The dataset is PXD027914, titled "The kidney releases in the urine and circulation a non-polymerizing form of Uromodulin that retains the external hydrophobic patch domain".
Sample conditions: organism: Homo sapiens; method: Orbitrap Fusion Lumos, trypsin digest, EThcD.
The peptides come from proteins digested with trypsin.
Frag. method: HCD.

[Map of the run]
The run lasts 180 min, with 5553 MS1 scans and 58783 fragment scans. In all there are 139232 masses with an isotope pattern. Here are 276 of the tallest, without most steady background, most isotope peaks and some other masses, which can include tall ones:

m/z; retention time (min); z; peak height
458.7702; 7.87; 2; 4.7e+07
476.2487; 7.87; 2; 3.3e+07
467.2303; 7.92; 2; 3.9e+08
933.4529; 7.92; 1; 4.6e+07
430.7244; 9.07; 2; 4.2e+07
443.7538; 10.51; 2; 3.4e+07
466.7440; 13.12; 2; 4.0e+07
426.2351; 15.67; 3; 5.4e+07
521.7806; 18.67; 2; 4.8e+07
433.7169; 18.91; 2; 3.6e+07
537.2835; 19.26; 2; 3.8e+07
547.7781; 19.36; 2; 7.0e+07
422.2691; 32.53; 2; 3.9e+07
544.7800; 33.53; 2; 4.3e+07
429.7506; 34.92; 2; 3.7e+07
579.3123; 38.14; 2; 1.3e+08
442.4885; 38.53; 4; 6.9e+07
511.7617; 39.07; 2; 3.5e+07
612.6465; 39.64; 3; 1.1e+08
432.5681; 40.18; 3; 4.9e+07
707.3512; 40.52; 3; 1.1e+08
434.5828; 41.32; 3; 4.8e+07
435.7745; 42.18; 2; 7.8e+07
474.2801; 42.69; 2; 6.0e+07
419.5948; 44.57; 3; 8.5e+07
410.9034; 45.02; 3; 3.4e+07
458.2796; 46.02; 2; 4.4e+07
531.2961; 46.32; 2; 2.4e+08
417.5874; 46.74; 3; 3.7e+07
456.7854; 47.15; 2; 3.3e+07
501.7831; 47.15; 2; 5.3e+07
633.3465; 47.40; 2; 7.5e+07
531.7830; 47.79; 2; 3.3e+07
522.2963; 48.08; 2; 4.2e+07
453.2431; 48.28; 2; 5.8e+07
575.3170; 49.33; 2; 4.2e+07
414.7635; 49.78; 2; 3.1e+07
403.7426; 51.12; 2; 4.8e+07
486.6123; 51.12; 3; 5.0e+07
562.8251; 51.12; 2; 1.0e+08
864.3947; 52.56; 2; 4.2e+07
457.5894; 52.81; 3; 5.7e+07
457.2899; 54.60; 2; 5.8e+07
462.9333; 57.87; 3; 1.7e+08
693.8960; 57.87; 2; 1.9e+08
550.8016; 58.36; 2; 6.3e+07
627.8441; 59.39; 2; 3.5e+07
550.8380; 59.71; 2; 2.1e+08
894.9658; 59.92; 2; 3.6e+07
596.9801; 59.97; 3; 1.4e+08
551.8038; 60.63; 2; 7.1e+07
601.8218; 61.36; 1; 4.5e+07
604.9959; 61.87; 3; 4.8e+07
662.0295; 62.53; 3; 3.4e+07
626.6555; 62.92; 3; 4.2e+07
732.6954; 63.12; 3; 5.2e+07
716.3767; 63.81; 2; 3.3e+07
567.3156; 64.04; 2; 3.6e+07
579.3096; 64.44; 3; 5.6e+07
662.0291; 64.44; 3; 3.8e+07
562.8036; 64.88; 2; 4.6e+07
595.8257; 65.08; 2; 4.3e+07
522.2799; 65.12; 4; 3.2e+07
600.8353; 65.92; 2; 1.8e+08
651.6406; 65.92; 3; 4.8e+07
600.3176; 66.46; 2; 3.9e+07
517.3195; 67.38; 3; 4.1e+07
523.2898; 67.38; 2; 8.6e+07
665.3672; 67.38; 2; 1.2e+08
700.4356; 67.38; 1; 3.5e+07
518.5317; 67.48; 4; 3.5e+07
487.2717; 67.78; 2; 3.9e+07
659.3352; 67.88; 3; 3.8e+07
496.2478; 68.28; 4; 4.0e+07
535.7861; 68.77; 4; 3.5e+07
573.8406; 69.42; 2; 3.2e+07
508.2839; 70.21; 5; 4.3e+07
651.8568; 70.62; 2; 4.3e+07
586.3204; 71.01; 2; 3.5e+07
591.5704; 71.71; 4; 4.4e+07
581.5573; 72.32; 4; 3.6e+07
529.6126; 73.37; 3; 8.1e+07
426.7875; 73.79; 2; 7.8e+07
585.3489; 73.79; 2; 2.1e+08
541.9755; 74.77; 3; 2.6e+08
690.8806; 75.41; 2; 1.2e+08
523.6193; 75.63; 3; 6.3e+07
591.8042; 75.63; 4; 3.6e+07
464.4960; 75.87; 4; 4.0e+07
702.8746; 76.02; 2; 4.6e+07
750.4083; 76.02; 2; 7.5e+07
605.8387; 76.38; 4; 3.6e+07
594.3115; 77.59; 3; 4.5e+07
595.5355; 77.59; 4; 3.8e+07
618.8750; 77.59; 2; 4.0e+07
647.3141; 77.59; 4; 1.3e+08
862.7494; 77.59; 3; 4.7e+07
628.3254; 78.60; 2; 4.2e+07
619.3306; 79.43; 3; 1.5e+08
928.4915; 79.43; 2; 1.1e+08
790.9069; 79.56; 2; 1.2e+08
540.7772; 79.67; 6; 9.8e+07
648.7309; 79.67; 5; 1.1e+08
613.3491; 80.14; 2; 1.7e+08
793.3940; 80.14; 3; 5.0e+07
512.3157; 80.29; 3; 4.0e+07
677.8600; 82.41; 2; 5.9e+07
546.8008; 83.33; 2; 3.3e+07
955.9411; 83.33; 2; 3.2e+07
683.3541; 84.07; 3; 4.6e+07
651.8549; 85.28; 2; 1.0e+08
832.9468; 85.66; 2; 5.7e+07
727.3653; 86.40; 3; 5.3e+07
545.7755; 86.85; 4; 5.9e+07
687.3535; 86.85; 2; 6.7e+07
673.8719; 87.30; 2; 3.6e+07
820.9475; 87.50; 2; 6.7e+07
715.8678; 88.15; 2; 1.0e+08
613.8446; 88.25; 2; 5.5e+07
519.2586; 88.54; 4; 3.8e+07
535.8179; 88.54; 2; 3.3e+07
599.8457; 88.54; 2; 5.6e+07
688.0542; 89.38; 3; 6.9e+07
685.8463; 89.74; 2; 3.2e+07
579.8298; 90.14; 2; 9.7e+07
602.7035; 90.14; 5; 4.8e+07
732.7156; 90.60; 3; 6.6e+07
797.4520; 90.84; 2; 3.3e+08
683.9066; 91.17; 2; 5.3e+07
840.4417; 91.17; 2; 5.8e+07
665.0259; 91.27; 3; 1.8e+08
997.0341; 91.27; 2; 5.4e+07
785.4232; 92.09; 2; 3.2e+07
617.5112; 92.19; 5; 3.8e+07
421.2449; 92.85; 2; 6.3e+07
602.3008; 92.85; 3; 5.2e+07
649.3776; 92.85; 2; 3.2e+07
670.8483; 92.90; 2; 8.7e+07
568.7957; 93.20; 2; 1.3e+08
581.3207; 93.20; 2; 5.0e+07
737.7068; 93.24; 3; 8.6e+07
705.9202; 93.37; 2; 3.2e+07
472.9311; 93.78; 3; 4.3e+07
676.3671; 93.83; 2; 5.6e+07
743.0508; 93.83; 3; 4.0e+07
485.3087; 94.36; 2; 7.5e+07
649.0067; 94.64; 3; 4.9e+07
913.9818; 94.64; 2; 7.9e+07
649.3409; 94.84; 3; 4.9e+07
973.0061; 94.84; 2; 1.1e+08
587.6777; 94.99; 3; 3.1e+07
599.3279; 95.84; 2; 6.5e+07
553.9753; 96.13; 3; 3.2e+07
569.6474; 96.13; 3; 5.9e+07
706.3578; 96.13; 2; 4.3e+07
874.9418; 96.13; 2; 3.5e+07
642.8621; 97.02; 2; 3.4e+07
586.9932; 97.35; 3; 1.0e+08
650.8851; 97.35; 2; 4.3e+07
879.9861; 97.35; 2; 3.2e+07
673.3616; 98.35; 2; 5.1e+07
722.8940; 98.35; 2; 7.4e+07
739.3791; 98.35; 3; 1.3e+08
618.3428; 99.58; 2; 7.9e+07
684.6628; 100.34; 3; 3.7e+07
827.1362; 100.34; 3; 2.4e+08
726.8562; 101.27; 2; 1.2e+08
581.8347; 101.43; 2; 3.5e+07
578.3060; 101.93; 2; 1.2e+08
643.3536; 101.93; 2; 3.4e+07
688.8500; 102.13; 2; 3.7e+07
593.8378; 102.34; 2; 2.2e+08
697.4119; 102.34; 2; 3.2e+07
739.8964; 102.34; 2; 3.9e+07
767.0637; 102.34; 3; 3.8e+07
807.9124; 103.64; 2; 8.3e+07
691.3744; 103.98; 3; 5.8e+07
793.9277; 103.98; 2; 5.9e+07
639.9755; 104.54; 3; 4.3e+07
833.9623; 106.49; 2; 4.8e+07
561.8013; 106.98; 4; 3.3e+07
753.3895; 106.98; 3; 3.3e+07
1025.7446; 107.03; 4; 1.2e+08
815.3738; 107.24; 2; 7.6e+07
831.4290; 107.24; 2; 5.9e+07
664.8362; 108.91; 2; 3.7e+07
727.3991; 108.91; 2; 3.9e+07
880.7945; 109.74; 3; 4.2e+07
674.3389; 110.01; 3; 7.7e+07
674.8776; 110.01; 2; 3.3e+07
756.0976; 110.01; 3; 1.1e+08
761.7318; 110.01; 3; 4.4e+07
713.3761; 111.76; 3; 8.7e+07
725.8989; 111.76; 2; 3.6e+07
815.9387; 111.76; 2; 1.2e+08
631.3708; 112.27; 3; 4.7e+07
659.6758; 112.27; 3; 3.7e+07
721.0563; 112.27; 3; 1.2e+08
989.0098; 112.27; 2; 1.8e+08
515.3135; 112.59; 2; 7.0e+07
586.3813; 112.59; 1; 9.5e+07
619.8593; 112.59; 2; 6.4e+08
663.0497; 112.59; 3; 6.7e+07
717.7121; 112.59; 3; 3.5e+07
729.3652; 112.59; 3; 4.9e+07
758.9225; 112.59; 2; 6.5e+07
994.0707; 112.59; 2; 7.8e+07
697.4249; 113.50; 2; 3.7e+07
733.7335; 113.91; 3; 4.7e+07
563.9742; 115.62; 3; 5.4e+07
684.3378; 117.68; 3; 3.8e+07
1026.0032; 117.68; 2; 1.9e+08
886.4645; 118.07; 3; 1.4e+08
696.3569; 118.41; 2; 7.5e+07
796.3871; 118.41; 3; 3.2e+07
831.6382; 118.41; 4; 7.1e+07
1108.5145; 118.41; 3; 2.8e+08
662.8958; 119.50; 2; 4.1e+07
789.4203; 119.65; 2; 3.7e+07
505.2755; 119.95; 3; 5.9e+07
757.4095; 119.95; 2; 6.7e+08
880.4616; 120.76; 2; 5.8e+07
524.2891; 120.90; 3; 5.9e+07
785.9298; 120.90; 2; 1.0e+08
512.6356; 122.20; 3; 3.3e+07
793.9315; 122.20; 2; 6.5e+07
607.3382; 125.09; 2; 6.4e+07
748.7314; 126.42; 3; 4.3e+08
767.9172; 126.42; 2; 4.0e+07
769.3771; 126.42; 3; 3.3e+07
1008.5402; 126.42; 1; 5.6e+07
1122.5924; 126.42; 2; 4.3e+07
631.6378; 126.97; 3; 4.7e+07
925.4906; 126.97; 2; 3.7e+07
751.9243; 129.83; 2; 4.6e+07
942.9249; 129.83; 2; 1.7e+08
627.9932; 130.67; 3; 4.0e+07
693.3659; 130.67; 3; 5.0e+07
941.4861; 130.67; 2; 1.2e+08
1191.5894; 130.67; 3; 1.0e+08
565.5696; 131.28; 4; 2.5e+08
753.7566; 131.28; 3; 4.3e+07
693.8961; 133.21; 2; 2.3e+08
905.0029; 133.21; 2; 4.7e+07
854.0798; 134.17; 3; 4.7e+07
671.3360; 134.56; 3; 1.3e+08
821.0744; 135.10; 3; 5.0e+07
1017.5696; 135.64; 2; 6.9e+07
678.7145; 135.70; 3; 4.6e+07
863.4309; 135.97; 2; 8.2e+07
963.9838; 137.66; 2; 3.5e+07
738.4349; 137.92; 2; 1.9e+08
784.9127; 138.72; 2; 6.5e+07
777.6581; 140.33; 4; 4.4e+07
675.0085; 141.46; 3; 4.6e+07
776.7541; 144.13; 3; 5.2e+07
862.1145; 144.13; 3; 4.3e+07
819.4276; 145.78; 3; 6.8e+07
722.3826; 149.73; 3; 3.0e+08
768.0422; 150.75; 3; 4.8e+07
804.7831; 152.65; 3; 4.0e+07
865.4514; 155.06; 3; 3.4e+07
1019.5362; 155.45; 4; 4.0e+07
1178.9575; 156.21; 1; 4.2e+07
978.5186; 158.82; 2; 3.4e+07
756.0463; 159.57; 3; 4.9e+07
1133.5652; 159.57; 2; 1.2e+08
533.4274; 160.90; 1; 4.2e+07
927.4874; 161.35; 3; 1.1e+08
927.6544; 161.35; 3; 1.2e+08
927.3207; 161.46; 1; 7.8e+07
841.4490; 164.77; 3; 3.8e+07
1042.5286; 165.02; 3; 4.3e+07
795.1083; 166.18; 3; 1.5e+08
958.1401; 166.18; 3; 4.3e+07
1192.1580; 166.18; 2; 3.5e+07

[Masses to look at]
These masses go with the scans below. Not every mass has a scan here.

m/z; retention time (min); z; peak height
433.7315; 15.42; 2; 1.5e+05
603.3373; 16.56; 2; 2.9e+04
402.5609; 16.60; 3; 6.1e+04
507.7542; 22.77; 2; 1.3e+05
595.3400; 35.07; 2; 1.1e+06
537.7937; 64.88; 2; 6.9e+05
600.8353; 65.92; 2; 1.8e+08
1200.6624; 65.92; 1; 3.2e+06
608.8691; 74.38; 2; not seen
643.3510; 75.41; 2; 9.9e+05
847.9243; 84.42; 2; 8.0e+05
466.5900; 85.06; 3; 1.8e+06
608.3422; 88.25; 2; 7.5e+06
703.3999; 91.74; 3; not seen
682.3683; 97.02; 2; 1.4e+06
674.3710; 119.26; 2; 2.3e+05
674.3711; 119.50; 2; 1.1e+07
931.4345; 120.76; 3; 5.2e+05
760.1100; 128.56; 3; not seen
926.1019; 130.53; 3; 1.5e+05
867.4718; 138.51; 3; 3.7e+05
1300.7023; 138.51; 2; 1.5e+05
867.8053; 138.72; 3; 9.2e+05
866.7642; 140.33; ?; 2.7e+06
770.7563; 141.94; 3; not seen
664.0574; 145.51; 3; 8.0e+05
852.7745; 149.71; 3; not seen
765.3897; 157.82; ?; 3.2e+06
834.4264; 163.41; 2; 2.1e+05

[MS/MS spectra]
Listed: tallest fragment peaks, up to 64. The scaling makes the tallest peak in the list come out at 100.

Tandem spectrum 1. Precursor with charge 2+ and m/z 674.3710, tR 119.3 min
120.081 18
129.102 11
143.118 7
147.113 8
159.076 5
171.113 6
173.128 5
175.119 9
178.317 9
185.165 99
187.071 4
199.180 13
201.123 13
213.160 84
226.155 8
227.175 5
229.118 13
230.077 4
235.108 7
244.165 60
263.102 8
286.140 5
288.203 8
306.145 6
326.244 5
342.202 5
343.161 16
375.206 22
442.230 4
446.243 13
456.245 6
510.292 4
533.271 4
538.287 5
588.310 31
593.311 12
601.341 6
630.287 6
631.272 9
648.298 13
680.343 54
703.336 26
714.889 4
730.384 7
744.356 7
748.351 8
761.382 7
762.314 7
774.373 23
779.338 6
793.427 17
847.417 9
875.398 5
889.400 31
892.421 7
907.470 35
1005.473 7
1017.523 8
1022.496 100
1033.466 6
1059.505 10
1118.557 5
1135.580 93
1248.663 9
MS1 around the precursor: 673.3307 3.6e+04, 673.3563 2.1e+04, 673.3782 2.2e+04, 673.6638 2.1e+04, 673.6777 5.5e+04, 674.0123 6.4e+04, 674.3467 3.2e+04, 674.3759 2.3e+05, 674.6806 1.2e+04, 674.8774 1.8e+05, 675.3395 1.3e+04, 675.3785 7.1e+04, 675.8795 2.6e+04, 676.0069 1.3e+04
Suggested sequence: VLIDNLSFAMPK (0.99)
Peak labels:
mz,ion
147.113,y1
244.165,y2
375.206,y3
446.243,y4
593.311,y5
680.343,y6
793.427,y7
907.470,y8
1022.496,y9
1135.580,y10
1248.663,y11
213.160,b2
326.244,b3
129.102,y1-18
226.155,y2-18
1005.473,y9-17
1118.557,y10-17
538.287,b5-17
185.165,a2
173.128,internal LS-28
199.180,internal LI-28
201.123,internal LS
227.175,internal LI
229.118,internal ID
230.077,internal DN
235.108,internal SF
306.145,internal SFA
342.202,internal LID
343.161,internal IDN
456.245,internal LIDN
120.081,F immonium

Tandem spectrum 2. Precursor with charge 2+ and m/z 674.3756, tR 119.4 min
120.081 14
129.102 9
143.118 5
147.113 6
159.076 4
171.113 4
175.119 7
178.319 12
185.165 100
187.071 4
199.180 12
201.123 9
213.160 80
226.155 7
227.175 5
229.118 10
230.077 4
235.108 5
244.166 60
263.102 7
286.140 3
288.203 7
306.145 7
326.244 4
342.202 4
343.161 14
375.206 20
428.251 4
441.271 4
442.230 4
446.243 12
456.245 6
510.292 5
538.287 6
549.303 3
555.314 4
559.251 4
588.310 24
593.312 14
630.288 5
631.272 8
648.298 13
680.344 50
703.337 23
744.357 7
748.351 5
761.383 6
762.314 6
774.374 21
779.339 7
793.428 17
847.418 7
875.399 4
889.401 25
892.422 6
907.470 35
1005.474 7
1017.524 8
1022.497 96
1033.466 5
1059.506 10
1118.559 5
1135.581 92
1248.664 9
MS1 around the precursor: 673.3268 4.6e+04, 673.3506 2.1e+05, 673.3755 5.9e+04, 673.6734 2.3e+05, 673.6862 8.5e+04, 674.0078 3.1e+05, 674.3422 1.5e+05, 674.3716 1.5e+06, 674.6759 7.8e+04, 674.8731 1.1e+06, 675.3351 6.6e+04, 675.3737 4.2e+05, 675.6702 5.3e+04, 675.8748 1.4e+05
Same precursor as scan 1 and at about the same time. Shared peaks include that scan's y4, y5, y6, y7, y8, y9, y10 and y11.
Suggested sequence: VLIDNLSFAMPK (0.90)
Peak labels:
mz,ion
147.113,y1
244.166,y2
375.206,y3
446.243,y4
593.312,y5
680.344,y6
793.428,y7
907.470,y8
1022.497,y9
1135.581,y10
1248.664,y11
213.160,b2
326.244,b3
441.271,b4
555.314,b5
129.102,y1-18
226.155,y2-18
1005.474,y9-17
1118.559,y10-17
538.287,b5-17
185.165,a2
199.180,internal LI-28
201.123,internal LS
227.175,internal LI
229.118,internal ID
230.077,internal DN
235.108,internal SF
306.145,internal SFA
342.202,internal LID
343.161,internal IDN
456.245,internal LIDN
120.081,F immonium

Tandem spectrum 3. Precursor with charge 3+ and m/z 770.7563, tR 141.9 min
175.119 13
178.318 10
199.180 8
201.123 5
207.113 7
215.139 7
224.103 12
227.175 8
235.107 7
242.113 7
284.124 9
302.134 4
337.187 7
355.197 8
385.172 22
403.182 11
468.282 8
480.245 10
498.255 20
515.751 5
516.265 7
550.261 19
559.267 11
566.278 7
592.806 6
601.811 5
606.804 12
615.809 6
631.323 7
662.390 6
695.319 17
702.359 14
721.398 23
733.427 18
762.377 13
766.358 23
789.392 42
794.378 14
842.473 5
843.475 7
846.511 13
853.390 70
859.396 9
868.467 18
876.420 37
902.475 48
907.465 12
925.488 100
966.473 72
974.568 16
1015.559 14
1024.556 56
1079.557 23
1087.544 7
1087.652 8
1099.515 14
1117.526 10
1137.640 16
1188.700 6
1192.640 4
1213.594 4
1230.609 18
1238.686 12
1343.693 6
Suggested sequence: GQHVSEGVLSQTLQIAMLASLK (0.90)
Peak labels:
mz,ion
662.390,y6
733.427,y7
846.511,y8
974.568,y9
1087.652,y10
1188.700,y11
794.378,b8
907.465,b9
201.123,y4-17^2
Further peaks fit a co-eluting peptide: DSVTLVGFGTFLQR, charge 2, m/z 770.41; its peaks: y1 175.119, b3 302.134, b4 403.182, b5 516.265, y6 721.398, y7 868.467, y8 925.488, y9 1024.556, y10 1137.640, y11 1238.686

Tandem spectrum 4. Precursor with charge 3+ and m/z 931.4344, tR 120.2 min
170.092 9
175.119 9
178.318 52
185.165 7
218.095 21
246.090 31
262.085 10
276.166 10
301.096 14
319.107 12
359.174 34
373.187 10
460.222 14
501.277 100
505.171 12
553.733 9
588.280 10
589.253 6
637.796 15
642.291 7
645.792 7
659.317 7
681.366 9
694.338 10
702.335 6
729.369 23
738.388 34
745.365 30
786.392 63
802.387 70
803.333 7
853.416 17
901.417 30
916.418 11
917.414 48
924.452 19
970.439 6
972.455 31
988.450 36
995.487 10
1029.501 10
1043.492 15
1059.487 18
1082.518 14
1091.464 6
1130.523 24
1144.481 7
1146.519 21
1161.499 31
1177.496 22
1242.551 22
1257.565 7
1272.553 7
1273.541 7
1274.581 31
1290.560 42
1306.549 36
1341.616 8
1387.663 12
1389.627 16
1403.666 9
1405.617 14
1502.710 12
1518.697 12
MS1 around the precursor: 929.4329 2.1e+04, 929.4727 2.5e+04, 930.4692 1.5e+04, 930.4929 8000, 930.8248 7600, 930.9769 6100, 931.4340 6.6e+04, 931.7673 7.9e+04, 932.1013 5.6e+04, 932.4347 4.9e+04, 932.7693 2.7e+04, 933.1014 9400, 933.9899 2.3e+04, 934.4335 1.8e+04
Suggested sequence: NMITGAAQMDGAILVC[+57.0215]SAADGPM[+15.9949]PQTR (0.99)
Peak labels:
mz,ion
175.119,y1
276.166,y2
501.277,y4
745.365,y6
373.187,y6^2
802.387,y7
917.414,y8
988.450,y9
1059.487,y10
1146.519,y11
1306.549,y12
1405.617,y13
1518.697,y14
246.090,b2
359.174,b3
460.222,b4
588.280,b6
659.317,b7
1161.499,b12
1274.581,b13
1387.663,b14
681.366,y6-64
738.388,y7-64
853.416,y8-64
924.452,y9-64
970.439,y9-18
995.487,y10-64
1082.518,y11-64
1242.551,y12-64
1341.616,y13-64
642.291,b7-17
1144.481,b12-17
1257.565,b13-17
218.095,a2
301.096,internal C[+57.0215]SA-18
319.107,internal C[+57.0215]SA

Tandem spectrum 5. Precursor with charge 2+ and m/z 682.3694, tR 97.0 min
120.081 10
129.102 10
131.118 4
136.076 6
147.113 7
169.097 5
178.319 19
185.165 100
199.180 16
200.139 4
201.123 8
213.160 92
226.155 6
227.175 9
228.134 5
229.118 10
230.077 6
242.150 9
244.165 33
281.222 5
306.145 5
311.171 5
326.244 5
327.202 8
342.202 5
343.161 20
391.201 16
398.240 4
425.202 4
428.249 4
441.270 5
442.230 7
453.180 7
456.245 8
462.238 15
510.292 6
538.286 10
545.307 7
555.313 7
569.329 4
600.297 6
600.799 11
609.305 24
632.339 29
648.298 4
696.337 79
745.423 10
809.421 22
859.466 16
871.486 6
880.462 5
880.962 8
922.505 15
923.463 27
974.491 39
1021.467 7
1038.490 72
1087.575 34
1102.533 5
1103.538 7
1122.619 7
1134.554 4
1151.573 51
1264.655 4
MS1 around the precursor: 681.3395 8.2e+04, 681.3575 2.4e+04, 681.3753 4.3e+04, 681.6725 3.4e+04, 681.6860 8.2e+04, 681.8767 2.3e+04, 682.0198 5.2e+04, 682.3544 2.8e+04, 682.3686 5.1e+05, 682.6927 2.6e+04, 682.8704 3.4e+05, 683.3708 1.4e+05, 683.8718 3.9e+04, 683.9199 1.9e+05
Relative to scan 2, this peptide measures about 15.99 Da heavier. Recurring here: that scan's b2, b3, b4, b5, y1 and y2. Moved by the same mass: that scan's y3 to 391.201, y4 to 462.238, y5 to 609.305, y6 to 696.337, y7 to 809.421.
Suggested sequence: VLIDNLSFAM[+15.9949]PK (0.95)
Peak labels:
mz,ion
147.113,y1
244.165,y2
391.201,y3
462.238,y4
609.305,y5
696.337,y6
809.421,y7
923.463,y8
1038.490,y9
1151.573,y10
1264.655,y11
213.160,b2
326.244,b3
441.270,b4
555.313,b5
129.102,y1-18
226.155,y2-18
327.202,y3-64
398.240,y4-64
545.307,y5-64
632.339,y6-64
745.423,y7-64
859.466,y8-64
974.491,y9-64
1021.467,y9-17
1087.575,y10-64
1134.554,y10-17
538.286,b5-17
1103.538,b10-17
185.165,a2
199.180,internal LI-28
200.139,internal NL-28
201.123,internal LS
227.175,internal LI
228.134,internal NL
229.118,internal ID
230.077,internal DN
306.145,internal SFA
342.202,internal LID
343.161,internal IDN
453.180,internal SFAM[+15.9949]
456.245,internal LIDN
120.081,F immonium

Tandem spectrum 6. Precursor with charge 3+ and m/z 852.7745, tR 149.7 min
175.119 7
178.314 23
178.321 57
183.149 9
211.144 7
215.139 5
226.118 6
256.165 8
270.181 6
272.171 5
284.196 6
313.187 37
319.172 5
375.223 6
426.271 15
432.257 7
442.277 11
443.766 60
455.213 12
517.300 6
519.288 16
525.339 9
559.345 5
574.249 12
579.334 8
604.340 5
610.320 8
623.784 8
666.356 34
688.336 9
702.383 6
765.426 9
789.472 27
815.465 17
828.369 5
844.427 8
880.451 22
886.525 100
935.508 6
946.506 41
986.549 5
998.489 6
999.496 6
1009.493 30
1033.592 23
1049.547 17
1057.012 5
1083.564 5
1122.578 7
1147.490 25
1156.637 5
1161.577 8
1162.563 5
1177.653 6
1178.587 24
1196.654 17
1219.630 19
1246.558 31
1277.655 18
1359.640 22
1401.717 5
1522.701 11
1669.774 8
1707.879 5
Suggested sequence: LSMIHDMGFDVLYFPPIHPIGR via the M+1 peak (0.90)
Peak labels:
mz,ion
175.119,y1
442.277,y4
579.334,y5
789.472,y7
886.525,y8
443.766,y8^2
1033.592,y9
517.300,y9^2
1196.654,y10
828.369,b7
1147.490,b10
574.249,b10^2
1246.558,b11
623.784,b11^2
1359.640,b12
1522.701,b13
1669.774,b14

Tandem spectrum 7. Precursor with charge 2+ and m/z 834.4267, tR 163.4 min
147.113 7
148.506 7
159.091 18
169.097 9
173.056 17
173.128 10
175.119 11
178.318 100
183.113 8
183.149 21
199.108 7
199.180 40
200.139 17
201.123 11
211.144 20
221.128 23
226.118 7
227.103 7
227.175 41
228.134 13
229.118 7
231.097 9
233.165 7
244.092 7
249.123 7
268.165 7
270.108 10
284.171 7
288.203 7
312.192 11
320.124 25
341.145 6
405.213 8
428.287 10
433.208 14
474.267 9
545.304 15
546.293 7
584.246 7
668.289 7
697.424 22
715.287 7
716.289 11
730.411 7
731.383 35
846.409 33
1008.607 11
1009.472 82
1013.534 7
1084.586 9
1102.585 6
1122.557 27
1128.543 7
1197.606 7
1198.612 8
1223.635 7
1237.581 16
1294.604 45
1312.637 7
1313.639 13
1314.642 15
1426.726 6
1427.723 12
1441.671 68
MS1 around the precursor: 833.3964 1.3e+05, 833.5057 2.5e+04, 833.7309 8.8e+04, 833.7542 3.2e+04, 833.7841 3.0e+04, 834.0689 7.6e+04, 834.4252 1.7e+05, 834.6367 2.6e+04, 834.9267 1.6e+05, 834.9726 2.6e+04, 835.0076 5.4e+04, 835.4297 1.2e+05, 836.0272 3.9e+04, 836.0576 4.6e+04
Suggested sequence: ILFGDIYDWAGELR (0.99)
Peak labels:
mz,ion
175.119,y1
288.203,y2
474.267,y4
545.304,y5
731.383,y6
846.409,y7
1009.472,y8
1122.557,y9
1237.581,y10
1294.604,y11
1441.671,y12
227.175,b2
546.293,b5
199.180,a2
173.056,internal GD
201.123,internal DI-28
229.118,internal DI
320.124,internal FGD
433.208,internal LFGD
159.091,W immonium

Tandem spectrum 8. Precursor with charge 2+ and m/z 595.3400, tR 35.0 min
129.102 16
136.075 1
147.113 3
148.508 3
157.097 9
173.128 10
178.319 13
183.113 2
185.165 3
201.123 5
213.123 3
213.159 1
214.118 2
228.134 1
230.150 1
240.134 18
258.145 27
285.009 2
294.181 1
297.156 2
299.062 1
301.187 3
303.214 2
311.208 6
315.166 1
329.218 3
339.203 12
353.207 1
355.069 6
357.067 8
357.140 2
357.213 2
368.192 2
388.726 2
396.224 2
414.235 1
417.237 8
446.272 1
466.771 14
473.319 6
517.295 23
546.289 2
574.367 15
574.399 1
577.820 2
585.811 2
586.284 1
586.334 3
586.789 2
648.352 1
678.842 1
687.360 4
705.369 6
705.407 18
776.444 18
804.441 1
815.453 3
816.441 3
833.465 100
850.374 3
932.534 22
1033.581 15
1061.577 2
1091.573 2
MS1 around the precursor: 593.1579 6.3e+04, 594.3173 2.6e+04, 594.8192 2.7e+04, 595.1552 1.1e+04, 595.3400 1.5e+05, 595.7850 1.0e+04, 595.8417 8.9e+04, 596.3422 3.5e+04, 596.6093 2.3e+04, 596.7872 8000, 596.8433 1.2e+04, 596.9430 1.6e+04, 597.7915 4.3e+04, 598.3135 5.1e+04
Suggested sequence: GVTVGAMTGLRK (0.99)
Peak labels:
mz,ion
147.113,y1
303.214,y2
473.319,y4
574.367,y5
705.407,y6
353.207,y6^2
776.444,y7
388.726,y7^2
833.465,y8
417.237,y8^2
932.534,y9
466.771,y9^2
1033.581,y10
517.295,y10^2
157.097,b2
258.145,b3
357.213,b4
414.235,b5
815.453,y8-18
816.441,y8-17
240.134,b3-18
339.203,b4-18
396.224,b5-18
129.102,a2
230.150,a3
329.218,a4
586.334,parent-18^2
173.128,internal VT-28
183.113,internal VT-18
201.123,internal VT
228.134,internal VGA

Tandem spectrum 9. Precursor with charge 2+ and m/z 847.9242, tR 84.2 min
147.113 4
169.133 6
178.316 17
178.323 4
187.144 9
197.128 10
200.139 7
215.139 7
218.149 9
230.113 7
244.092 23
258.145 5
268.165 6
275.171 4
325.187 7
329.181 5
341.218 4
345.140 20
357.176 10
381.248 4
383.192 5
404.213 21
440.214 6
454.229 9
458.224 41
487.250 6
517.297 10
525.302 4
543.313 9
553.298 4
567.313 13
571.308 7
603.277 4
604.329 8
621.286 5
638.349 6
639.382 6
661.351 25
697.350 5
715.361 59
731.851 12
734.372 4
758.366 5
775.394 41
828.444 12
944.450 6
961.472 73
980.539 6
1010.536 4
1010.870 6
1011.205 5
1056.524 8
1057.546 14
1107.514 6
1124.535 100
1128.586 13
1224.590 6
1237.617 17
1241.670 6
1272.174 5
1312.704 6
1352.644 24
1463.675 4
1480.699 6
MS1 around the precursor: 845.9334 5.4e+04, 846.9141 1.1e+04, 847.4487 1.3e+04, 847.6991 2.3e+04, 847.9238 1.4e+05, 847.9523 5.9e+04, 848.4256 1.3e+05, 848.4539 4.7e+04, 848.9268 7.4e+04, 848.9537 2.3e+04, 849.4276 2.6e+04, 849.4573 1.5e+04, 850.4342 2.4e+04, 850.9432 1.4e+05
Suggested sequence: LTQDIYWNGSIGEAK (0.99)
Peak labels:
mz,ion
147.113,y1
218.149,y2
404.213,y4
517.297,y5
604.329,y6
661.351,y7
775.394,y8
961.472,y9
1124.535,y10
1237.617,y11
1352.644,y12
1480.699,y13
215.139,b2
458.224,b4
571.308,b5
734.372,b6
200.139,y2-18
329.181,y3-18
758.366,y8-17
944.450,y9-17
1107.514,y10-17
1463.675,y13-17
731.851,y13-18^2
197.128,b2-18
325.187,b3-18
440.214,b4-18
553.298,b5-18
187.144,a2
543.313,a5
230.113,internal TQ
244.092,internal QD
258.145,internal GSI
345.140,internal TQD
357.176,internal QDI

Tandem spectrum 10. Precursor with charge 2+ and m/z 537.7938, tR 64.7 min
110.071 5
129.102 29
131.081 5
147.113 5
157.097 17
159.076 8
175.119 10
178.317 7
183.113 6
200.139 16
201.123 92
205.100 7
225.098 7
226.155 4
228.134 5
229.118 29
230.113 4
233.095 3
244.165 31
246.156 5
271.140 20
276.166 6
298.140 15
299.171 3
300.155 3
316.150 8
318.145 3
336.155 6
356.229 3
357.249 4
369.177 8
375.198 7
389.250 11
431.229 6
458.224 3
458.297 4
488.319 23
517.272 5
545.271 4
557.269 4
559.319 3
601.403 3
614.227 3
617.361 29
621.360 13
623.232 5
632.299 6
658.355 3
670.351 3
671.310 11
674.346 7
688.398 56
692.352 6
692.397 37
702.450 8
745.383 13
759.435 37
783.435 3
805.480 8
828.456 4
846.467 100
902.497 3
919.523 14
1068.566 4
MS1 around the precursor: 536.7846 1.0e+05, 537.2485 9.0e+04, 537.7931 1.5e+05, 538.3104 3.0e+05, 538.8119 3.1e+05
Suggested sequence: DLSAAEVITR (0.99)
Peak labels:
mz,ion
175.119,y1
276.166,y2
389.250,y3
488.319,y4
617.361,y5
688.398,y6
759.435,y7
846.467,y8
229.118,b2
316.150,b3
458.224,b5
828.456,y8-18
298.140,b3-18
369.177,b4-18
201.123,a2
131.081,internal SA-28
159.076,internal SA
230.113,internal SAA
300.155,internal AEV
Further peaks fit a co-eluting peptide: GVNIAYTIPK, charge 2, m/z 538.31; its peaks: y1 147.113, b2 157.097, y2 244.165, b3 271.140, y3 357.249, y4 458.297, y5 621.360, y6 692.397, y7 805.480, y8 919.523

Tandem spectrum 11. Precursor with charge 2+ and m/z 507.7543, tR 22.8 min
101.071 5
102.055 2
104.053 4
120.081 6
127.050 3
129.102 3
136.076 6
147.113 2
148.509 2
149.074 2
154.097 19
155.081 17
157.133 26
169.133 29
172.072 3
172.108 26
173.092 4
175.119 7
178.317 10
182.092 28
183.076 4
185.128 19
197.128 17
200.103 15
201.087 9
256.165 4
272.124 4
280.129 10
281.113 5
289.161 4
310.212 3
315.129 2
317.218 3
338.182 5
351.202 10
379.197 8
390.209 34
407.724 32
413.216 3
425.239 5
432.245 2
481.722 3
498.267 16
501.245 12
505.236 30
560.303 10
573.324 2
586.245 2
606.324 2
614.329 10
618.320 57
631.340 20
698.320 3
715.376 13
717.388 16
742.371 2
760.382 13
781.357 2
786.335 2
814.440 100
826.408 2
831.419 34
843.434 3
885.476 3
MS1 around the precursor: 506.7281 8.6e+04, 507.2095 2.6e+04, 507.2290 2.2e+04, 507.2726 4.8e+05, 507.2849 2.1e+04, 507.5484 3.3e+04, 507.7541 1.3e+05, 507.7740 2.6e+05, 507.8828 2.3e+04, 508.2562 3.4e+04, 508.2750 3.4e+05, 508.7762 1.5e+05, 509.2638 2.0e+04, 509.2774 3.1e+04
Suggested sequence: GNQTLYYR (0.90)
Peak labels:
mz,ion
175.119,y1
338.182,y2
501.245,y3
614.329,y4
715.376,y5
843.434,y6
172.072,b2
826.408,y6-17
413.216,y6-18^2
101.071,Q immonium
136.076,Y immonium

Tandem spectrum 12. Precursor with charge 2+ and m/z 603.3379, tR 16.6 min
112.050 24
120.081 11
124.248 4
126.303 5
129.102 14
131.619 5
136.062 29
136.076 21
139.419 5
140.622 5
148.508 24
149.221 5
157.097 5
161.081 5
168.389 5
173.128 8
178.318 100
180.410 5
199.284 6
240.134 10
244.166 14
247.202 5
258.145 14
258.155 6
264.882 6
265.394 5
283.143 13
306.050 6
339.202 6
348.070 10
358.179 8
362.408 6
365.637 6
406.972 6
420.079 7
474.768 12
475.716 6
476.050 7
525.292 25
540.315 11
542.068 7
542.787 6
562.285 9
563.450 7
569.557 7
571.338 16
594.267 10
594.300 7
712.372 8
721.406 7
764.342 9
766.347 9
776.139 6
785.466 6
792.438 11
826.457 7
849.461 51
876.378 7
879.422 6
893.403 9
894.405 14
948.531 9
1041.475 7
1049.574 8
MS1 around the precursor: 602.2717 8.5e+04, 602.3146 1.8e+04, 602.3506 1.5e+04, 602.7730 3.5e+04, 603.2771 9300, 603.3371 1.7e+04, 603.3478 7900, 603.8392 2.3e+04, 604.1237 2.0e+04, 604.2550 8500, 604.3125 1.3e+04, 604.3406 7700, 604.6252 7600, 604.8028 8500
Against scan 8, the neutral mass is about 16.00 Da heavier. The peaks in common include that scan's b2 and b3. Shifted by that mass, divided by the ion's charge: that scan's y6 to 721.406, y7 to 792.438, y8 to 849.461, y9 to 948.531, y9^2 to 474.768.
Suggested sequence: GVTVGAM[+15.9949]TGLRK (0.90)
Peak labels:
mz,ion
721.406,y6
792.438,y7
849.461,y8
948.531,y9
474.768,y9^2
1049.574,y10
525.292,y10^2
157.097,b2
258.145,b3
785.466,y8-64
240.134,b3-18
339.202,b4-18
129.102,a2
571.338,parent-64^2

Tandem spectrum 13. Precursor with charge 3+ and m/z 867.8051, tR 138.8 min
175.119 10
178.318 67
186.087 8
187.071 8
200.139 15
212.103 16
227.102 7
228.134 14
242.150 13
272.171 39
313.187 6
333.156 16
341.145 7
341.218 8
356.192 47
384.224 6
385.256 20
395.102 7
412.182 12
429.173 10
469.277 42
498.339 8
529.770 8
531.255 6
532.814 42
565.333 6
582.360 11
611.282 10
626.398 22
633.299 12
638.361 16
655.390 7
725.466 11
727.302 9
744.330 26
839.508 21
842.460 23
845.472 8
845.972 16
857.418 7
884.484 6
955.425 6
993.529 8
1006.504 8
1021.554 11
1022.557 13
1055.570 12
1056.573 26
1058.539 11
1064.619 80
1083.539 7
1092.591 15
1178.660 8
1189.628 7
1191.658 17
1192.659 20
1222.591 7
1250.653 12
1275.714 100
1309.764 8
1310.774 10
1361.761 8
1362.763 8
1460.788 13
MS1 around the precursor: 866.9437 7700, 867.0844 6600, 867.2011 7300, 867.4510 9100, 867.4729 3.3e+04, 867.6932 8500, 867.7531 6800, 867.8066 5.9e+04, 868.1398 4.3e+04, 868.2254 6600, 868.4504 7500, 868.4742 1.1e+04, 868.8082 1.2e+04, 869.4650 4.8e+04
Suggested sequence: NLQILPENAFGQPNPQNVQIIPR via the M+1 peak (0.99)
Peak labels:
mz,ion
175.119,y1
272.171,y2
385.256,y3
498.339,y4
626.398,y5
725.466,y6
839.508,y7
1064.619,y9
532.814,y9^2
1178.660,y10
1275.714,y11
638.361,y11^2
1460.788,y13
228.134,b2
356.192,b3
469.277,b4
582.360,b5
993.529,b9
565.333,b5-17
200.139,a2
186.087,internal NA
212.103,internal PN
227.102,internal PE
242.150,internal LQ
333.156,internal NAF
341.145,internal PEN
341.218,internal VQI
412.182,internal PENA

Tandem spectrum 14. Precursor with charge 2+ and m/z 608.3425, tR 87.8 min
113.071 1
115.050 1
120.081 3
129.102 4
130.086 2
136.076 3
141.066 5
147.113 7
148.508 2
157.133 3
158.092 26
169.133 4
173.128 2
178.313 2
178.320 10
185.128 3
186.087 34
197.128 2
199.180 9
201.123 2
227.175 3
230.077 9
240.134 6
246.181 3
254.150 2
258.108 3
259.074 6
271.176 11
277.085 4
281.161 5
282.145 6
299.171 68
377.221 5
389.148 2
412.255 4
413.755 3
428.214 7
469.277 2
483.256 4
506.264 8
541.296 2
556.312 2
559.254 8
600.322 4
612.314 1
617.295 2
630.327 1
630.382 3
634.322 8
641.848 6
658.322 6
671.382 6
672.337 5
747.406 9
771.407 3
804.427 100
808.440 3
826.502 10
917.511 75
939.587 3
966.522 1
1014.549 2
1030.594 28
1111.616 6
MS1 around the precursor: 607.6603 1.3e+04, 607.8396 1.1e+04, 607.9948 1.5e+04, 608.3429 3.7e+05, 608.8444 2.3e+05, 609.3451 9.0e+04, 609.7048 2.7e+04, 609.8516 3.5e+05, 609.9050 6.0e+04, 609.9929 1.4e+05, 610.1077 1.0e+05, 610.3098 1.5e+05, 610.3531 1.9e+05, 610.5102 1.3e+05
Suggested sequence: NALIGLQEMVK (0.99)
Peak labels:
mz,ion
147.113,y1
246.181,y2
377.221,y3
506.264,y4
634.322,y5
747.406,y6
804.427,y7
917.511,y8
1030.594,y9
186.087,b2
299.171,b3
412.255,b4
469.277,b5
129.102,y1-18
130.086,y1-17
617.295,y5-17
281.161,b3-18
282.145,b3-17
158.092,a2
271.176,a3
157.133,internal AL-28
185.128,internal AL
199.180,internal LI-28
227.175,internal LI
258.108,internal QE
389.148,internal QEM
428.214,internal GLQE

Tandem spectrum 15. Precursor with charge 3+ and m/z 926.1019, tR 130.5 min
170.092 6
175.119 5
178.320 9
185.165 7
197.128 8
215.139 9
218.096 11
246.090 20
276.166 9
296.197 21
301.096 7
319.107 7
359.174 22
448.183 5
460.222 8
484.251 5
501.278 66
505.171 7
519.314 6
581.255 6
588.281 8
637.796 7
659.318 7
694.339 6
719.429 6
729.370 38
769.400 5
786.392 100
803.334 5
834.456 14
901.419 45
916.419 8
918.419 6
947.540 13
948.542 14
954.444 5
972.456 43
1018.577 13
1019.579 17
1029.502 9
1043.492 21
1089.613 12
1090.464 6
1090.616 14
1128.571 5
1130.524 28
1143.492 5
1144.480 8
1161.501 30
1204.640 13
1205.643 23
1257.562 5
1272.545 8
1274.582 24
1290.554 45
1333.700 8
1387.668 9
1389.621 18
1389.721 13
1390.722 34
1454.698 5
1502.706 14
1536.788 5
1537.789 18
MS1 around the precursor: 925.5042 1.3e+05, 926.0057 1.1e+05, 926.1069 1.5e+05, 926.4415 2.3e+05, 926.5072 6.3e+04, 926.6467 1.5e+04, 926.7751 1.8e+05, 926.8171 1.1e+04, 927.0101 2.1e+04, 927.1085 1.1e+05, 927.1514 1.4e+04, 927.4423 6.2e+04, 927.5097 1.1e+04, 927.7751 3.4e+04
Relative to scan 4, the neutral mass is about 16.00 Da lighter. The peaks in common include that scan's b6, b7, b12, b13, b14, y1, y2 and y4. Moved by the same mass: scan 4's y6 to 729.370, y7 to 786.392, y8 to 901.419, y9 to 972.456, y10 to 1043.492.
Suggested sequence: NMITGAAQMDGAILVC[+57.0215]SAADGPMPQTR (0.99)
Peak labels:
mz,ion
175.119,y1
276.166,y2
501.278,y4
729.370,y6
786.392,y7
901.419,y8
972.456,y9
1043.492,y10
1130.524,y11
1290.554,y12
1389.621,y13
1502.706,y14
246.090,b2
359.174,b3
460.222,b4
588.281,b6
659.318,b7
918.419,b9
1090.464,b11
1161.501,b12
1274.582,b13
1387.668,b14
484.251,y4-17
954.444,y9-18
1272.545,y12-18
1143.492,b12-18
1144.480,b12-17
1257.562,b13-17
218.096,a2
301.096,internal C[+57.0215]SA-18
319.107,internal C[+57.0215]SA
Further peaks fit a co-eluting peptide: LTVFGQDAAIDSLSTAIK, charge 2, m/z 925.50; its peaks: b2 215.139, y5 519.314, y7 719.429, y8 834.456, y9 947.540, y10 1018.577, y11 1089.613, y12 1204.640, y14 1389.721, y15 1536.788

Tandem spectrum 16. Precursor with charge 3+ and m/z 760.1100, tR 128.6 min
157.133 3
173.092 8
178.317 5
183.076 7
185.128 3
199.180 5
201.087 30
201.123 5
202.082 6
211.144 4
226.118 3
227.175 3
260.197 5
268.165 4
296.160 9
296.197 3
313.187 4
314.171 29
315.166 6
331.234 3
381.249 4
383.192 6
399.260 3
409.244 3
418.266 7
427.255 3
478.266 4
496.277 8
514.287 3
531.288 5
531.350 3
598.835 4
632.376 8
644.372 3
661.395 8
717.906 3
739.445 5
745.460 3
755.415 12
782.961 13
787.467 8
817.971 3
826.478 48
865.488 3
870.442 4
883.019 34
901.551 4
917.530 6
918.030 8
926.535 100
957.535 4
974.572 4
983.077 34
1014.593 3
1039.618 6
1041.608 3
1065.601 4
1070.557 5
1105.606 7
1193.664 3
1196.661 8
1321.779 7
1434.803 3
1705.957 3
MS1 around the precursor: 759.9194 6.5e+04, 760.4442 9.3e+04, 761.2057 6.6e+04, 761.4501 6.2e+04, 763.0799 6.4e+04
Suggested sequence: EALLSLSSRPPLNLGAQISALK (0.99)
Peak labels:
mz,ion
260.197,y2
331.234,y3
418.266,y4
531.350,y5
787.467,y8
1014.593,y10
1321.779,y13
661.395,y13^2
739.445,y14^2
782.961,y15^2
826.478,y16^2
883.019,y17^2
926.535,y18^2
983.077,y19^2
1039.618,y20^2
201.087,b2
314.171,b3
427.255,b4
514.287,b5
957.535,b9
201.123,y4-17^2
817.971,y16-17^2
917.530,y18-18^2
918.030,y18-17^2
974.572,y19-17^2
183.076,b2-18
296.160,b3-18
409.244,b4-18
496.277,b5-18
865.488,b17-18^2
173.092,a2
399.260,a4
157.133,internal AL-28
185.128,internal AL
199.180,internal LL-28
211.144,internal PL
227.175,internal LL
313.187,internal AQI

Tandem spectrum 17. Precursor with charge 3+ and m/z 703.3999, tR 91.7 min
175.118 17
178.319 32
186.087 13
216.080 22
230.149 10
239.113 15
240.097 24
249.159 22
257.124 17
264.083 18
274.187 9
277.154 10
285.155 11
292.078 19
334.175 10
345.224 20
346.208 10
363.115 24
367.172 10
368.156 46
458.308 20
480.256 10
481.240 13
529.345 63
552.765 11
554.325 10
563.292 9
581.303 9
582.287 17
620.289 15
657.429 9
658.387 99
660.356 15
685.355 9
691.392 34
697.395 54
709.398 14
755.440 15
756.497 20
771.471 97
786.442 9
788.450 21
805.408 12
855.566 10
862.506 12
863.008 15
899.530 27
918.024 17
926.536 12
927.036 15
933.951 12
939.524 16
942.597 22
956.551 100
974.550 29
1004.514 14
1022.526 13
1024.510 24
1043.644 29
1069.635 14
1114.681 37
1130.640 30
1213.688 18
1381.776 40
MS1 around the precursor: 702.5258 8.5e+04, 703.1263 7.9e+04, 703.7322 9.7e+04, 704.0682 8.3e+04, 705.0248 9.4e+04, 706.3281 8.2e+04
Suggested sequence: QQQLTKPAGSLGQLEALAVR (0.99)
Peak labels:
mz,ion
175.118,y1
274.187,y2
345.224,y3
458.308,y4
529.345,y5
658.387,y6
771.471,y7
899.530,y8
956.551,y9
1069.635,y10
1213.688,y12
1381.776,y14
691.392,y14^2
755.440,y15^2
862.506,y17^2
926.536,y18^2
257.124,b2
939.524,y9-17
918.024,y18-17^2
239.113,b2-18
240.097,b2-17
367.172,b3-18
368.156,b3-17
480.256,b4-18
481.240,b4-17
581.303,b5-18
582.287,b5-17
709.398,b6-18
1022.526,b10-17
660.356,b13-18^2
697.395,parent-18^3
186.087,internal GQ
230.149,internal TK
863.008,y17^2 isotope
927.036,y18^2 isotope

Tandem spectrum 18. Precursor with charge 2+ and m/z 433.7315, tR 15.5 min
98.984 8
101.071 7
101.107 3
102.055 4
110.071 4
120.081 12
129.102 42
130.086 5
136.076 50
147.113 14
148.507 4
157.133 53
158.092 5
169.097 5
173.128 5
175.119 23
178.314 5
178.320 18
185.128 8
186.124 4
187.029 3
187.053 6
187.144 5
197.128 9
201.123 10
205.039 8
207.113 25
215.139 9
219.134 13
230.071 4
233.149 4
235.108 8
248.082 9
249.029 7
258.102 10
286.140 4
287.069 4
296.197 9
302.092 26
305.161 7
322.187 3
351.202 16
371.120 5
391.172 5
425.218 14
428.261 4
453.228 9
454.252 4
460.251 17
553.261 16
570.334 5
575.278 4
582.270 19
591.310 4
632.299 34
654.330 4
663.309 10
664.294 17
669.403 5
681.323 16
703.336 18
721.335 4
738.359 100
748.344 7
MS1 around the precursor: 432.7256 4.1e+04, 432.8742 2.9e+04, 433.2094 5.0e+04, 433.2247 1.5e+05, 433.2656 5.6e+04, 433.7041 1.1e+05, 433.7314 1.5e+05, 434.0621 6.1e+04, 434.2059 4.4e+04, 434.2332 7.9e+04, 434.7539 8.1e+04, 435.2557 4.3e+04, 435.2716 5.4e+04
Suggested sequence: KGVEMFR (0.99)
Peak labels:
mz,ion
175.119,y1
322.187,y2
453.228,y3
582.270,y4
738.359,y6
186.124,b2
158.092,y1-17
305.161,y2-17
721.335,y6-17
169.097,b2-17
101.107,a1
425.218,parent-17^2
286.140,internal GVE
102.055,E immonium
120.081,F immonium

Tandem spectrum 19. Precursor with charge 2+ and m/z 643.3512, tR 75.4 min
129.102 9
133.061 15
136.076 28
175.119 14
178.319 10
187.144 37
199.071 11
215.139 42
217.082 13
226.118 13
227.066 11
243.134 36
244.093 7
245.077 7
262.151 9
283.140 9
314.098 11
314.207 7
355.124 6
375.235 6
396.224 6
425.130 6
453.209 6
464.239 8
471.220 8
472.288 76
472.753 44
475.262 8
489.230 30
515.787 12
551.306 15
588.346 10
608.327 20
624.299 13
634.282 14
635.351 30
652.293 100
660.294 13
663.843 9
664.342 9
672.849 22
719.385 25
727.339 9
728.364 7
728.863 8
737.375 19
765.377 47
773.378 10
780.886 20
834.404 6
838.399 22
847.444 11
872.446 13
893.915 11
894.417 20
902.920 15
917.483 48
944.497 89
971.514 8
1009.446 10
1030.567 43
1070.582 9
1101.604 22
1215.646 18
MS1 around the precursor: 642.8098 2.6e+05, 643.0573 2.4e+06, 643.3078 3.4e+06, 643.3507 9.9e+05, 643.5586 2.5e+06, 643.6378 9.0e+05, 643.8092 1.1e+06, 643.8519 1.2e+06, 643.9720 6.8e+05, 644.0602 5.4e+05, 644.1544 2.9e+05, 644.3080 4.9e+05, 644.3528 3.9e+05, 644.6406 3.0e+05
Suggested sequence: ELVPQMLATQR (0.99)
Peak labels:
mz,ion
175.119,y1
475.262,y4
588.346,y5
719.385,y6
847.444,y7
944.497,y8
472.753,y8^2
243.134,b2
464.239,y8-17^2
215.139,a2
314.207,a3

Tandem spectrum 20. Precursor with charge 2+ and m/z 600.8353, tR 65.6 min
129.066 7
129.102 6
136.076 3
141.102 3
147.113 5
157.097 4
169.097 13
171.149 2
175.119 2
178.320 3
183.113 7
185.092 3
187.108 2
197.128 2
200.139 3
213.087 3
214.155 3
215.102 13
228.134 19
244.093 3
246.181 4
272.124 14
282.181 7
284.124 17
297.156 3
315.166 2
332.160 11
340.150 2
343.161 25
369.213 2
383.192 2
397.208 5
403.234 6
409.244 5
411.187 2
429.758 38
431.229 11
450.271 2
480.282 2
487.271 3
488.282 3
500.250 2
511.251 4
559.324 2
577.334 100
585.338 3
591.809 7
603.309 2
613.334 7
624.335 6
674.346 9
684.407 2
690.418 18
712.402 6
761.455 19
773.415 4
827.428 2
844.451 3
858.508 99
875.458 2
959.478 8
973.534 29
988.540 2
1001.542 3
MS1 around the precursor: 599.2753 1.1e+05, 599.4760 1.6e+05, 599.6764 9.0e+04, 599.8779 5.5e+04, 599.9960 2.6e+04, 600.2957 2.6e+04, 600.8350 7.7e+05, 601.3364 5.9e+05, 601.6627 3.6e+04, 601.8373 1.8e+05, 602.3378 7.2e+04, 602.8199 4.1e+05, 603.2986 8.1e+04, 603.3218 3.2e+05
Suggested sequence: AGVDPAIPAYVK (0.99)
Peak labels:
mz,ion
147.113,y1
246.181,y2
409.244,y3
480.282,y4
577.334,y5
690.418,y6
761.455,y7
858.508,y8
429.758,y8^2
973.534,y9
487.271,y9^2
129.066,b2
228.134,b3
343.161,b4
511.251,b6
624.335,b7
129.102,y1-18
200.139,a3
315.166,a4
141.102,internal PA-28
157.097,internal GV
169.097,internal PA
185.092,internal DP-28
187.108,internal VD-28
213.087,internal DP
215.102,internal VD
272.124,internal GVD
282.181,internal PAI
284.124,internal DPA
332.160,internal PAY
383.192,internal VDPA
397.208,internal DPAI
431.229,internal PAYV
450.271,internal PAIPA
613.334,internal PAIPAY
136.076,Y immonium

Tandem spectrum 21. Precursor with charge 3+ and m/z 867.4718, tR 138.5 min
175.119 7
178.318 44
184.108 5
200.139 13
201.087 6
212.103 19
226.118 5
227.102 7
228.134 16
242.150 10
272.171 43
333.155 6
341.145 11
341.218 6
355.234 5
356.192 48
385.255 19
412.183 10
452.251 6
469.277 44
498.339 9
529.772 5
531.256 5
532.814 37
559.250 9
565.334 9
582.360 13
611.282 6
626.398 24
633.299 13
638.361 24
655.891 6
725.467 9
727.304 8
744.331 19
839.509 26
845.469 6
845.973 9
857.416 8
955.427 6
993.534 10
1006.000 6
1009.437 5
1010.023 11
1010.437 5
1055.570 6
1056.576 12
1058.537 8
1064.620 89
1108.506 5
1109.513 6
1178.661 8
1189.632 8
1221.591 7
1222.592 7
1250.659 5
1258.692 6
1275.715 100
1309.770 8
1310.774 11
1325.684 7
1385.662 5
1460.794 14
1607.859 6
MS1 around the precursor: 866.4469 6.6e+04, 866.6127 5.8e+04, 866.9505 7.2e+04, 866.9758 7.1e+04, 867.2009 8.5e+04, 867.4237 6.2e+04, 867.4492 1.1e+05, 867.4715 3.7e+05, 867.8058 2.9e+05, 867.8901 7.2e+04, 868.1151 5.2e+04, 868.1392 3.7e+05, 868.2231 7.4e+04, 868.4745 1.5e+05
Suggested sequence: NLQILPENAFGQPNPQNVQIIPR (0.99)
Peak labels:
mz,ion
175.119,y1
272.171,y2
385.255,y3
498.339,y4
626.398,y5
725.467,y6
839.509,y7
1064.620,y9
532.814,y9^2
1178.661,y10
1275.715,y11
638.361,y11^2
1460.794,y13
1607.859,y14
1010.023,y18^2
228.134,b2
356.192,b3
469.277,b4
582.360,b5
993.534,b9
1325.684,b12
1258.692,y11-17
452.251,b4-17
565.334,b5-17
200.139,a2
184.108,internal PN-28
212.103,internal PN
226.118,internal QP
227.102,internal PE
242.150,internal LQ
333.155,internal NAF
341.145,internal PEN
341.218,internal VQI
355.234,internal LQI
412.183,internal PENA
559.250,internal PENAF

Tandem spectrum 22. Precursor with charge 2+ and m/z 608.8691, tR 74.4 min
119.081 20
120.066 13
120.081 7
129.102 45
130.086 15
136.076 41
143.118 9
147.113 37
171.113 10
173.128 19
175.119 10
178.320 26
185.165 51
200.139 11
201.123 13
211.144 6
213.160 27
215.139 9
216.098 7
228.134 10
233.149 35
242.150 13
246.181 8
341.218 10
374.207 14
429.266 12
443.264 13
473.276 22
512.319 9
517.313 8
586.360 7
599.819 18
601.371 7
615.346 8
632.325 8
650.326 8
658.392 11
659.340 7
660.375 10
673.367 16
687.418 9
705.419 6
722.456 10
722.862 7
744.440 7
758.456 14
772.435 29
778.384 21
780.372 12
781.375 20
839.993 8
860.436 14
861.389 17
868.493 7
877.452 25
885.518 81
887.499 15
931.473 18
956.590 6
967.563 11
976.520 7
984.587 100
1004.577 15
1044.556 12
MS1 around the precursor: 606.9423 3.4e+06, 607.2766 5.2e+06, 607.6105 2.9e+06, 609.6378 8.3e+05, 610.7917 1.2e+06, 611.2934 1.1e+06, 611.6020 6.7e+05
Suggested sequence: VLNGKPLYVIT (0.99)
Peak labels:
mz,ion
120.066,y1
233.149,y2
705.419,y6
1004.577,y9
213.160,b2
512.319,b5
722.456,b7
885.518,b8
443.264,b8^2
984.587,b9
215.139,y2-18
868.493,b8-17
967.563,b9-17
185.165,a2
956.590,a9
374.207,internal PLY
473.276,internal PLYV
586.360,internal PLYVI
136.076,Y immonium

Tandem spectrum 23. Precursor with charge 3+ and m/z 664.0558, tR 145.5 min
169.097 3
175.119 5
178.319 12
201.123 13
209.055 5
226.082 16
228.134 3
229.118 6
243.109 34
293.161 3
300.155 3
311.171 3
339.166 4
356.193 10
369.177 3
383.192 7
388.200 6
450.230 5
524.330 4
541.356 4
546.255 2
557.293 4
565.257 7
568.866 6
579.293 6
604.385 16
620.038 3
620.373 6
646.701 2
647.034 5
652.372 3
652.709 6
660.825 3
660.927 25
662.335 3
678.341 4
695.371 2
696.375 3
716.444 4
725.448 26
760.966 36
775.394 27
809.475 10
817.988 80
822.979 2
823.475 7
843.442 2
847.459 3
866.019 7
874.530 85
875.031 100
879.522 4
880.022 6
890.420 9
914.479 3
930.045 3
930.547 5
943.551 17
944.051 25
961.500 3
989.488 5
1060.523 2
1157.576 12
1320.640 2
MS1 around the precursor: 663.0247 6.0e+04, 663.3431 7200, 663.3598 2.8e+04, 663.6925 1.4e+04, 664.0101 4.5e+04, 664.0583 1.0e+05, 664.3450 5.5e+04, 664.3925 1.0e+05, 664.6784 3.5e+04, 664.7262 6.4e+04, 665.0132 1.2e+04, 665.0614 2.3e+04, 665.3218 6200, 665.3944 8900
Suggested sequence: NQLNAELAALNALIPLRR (0.99)
Peak labels:
mz,ion
175.119,y1
541.356,y4
568.866,y10^2
604.385,y11^2
660.927,y12^2
725.448,y13^2
760.966,y14^2
817.988,y15^2
874.530,y16^2
243.109,b2
356.193,b3
524.330,y4-17
716.444,y13-18^2
809.475,y15-17^2
866.019,y16-17^2
930.045,y17-17^2
226.082,b2-17
339.166,b3-17
228.134,internal LN
875.031,y16^2 isotope
930.547,y17-17^2 isotope

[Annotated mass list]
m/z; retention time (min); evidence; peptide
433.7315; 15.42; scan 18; KGVEMFR
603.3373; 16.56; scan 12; GVTVGAM[+15.9949]TGLRK
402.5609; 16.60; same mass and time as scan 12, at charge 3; GVTVGAM[+15.9949]TGLRK
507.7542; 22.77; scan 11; GNQTLYYR
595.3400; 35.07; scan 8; GVTVGAMTGLRK
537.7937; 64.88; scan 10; DLSAAEVITR
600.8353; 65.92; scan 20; AGVDPAIPAYVK
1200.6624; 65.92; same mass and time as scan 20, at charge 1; AGVDPAIPAYVK
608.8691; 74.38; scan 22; VLNGKPLYVIT
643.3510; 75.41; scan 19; ELVPQMLATQR
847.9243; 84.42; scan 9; LTQDIYWNGSIGEAK
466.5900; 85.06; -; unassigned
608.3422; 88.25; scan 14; NALIGLQEMVK
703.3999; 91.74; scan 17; QQQLTKPAGSLGQLEALAVR
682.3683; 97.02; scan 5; VLIDNLSFAM[+15.9949]PK
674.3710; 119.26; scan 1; VLIDNLSFAMPK
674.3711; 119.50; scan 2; VLIDNLSFAMPK
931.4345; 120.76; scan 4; NMITGAAQMDGAILVC[+57.0215]SAADGPM[+15.9949]PQTR
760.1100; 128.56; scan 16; EALLSLSSRPPLNLGAQISALK
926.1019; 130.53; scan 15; NMITGAAQMDGAILVC[+57.0215]SAADGPMPQTR
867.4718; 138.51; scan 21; NLQILPENAFGQPNPQNVQIIPR
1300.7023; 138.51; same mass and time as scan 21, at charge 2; NLQILPENAFGQPNPQNVQIIPR
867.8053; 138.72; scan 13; NLQILPENAFGQPNPQNVQIIPR via the M+1 peak
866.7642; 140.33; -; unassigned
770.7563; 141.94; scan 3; GQHVSEGVLSQTLQIAMLASLK
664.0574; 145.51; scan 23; NQLNAELAALNALIPLRR
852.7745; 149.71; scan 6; LSMIHDMGFDVLYFPPIHPIGR via the M+1 peak
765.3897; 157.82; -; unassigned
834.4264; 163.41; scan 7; ILFGDIYDWAGELR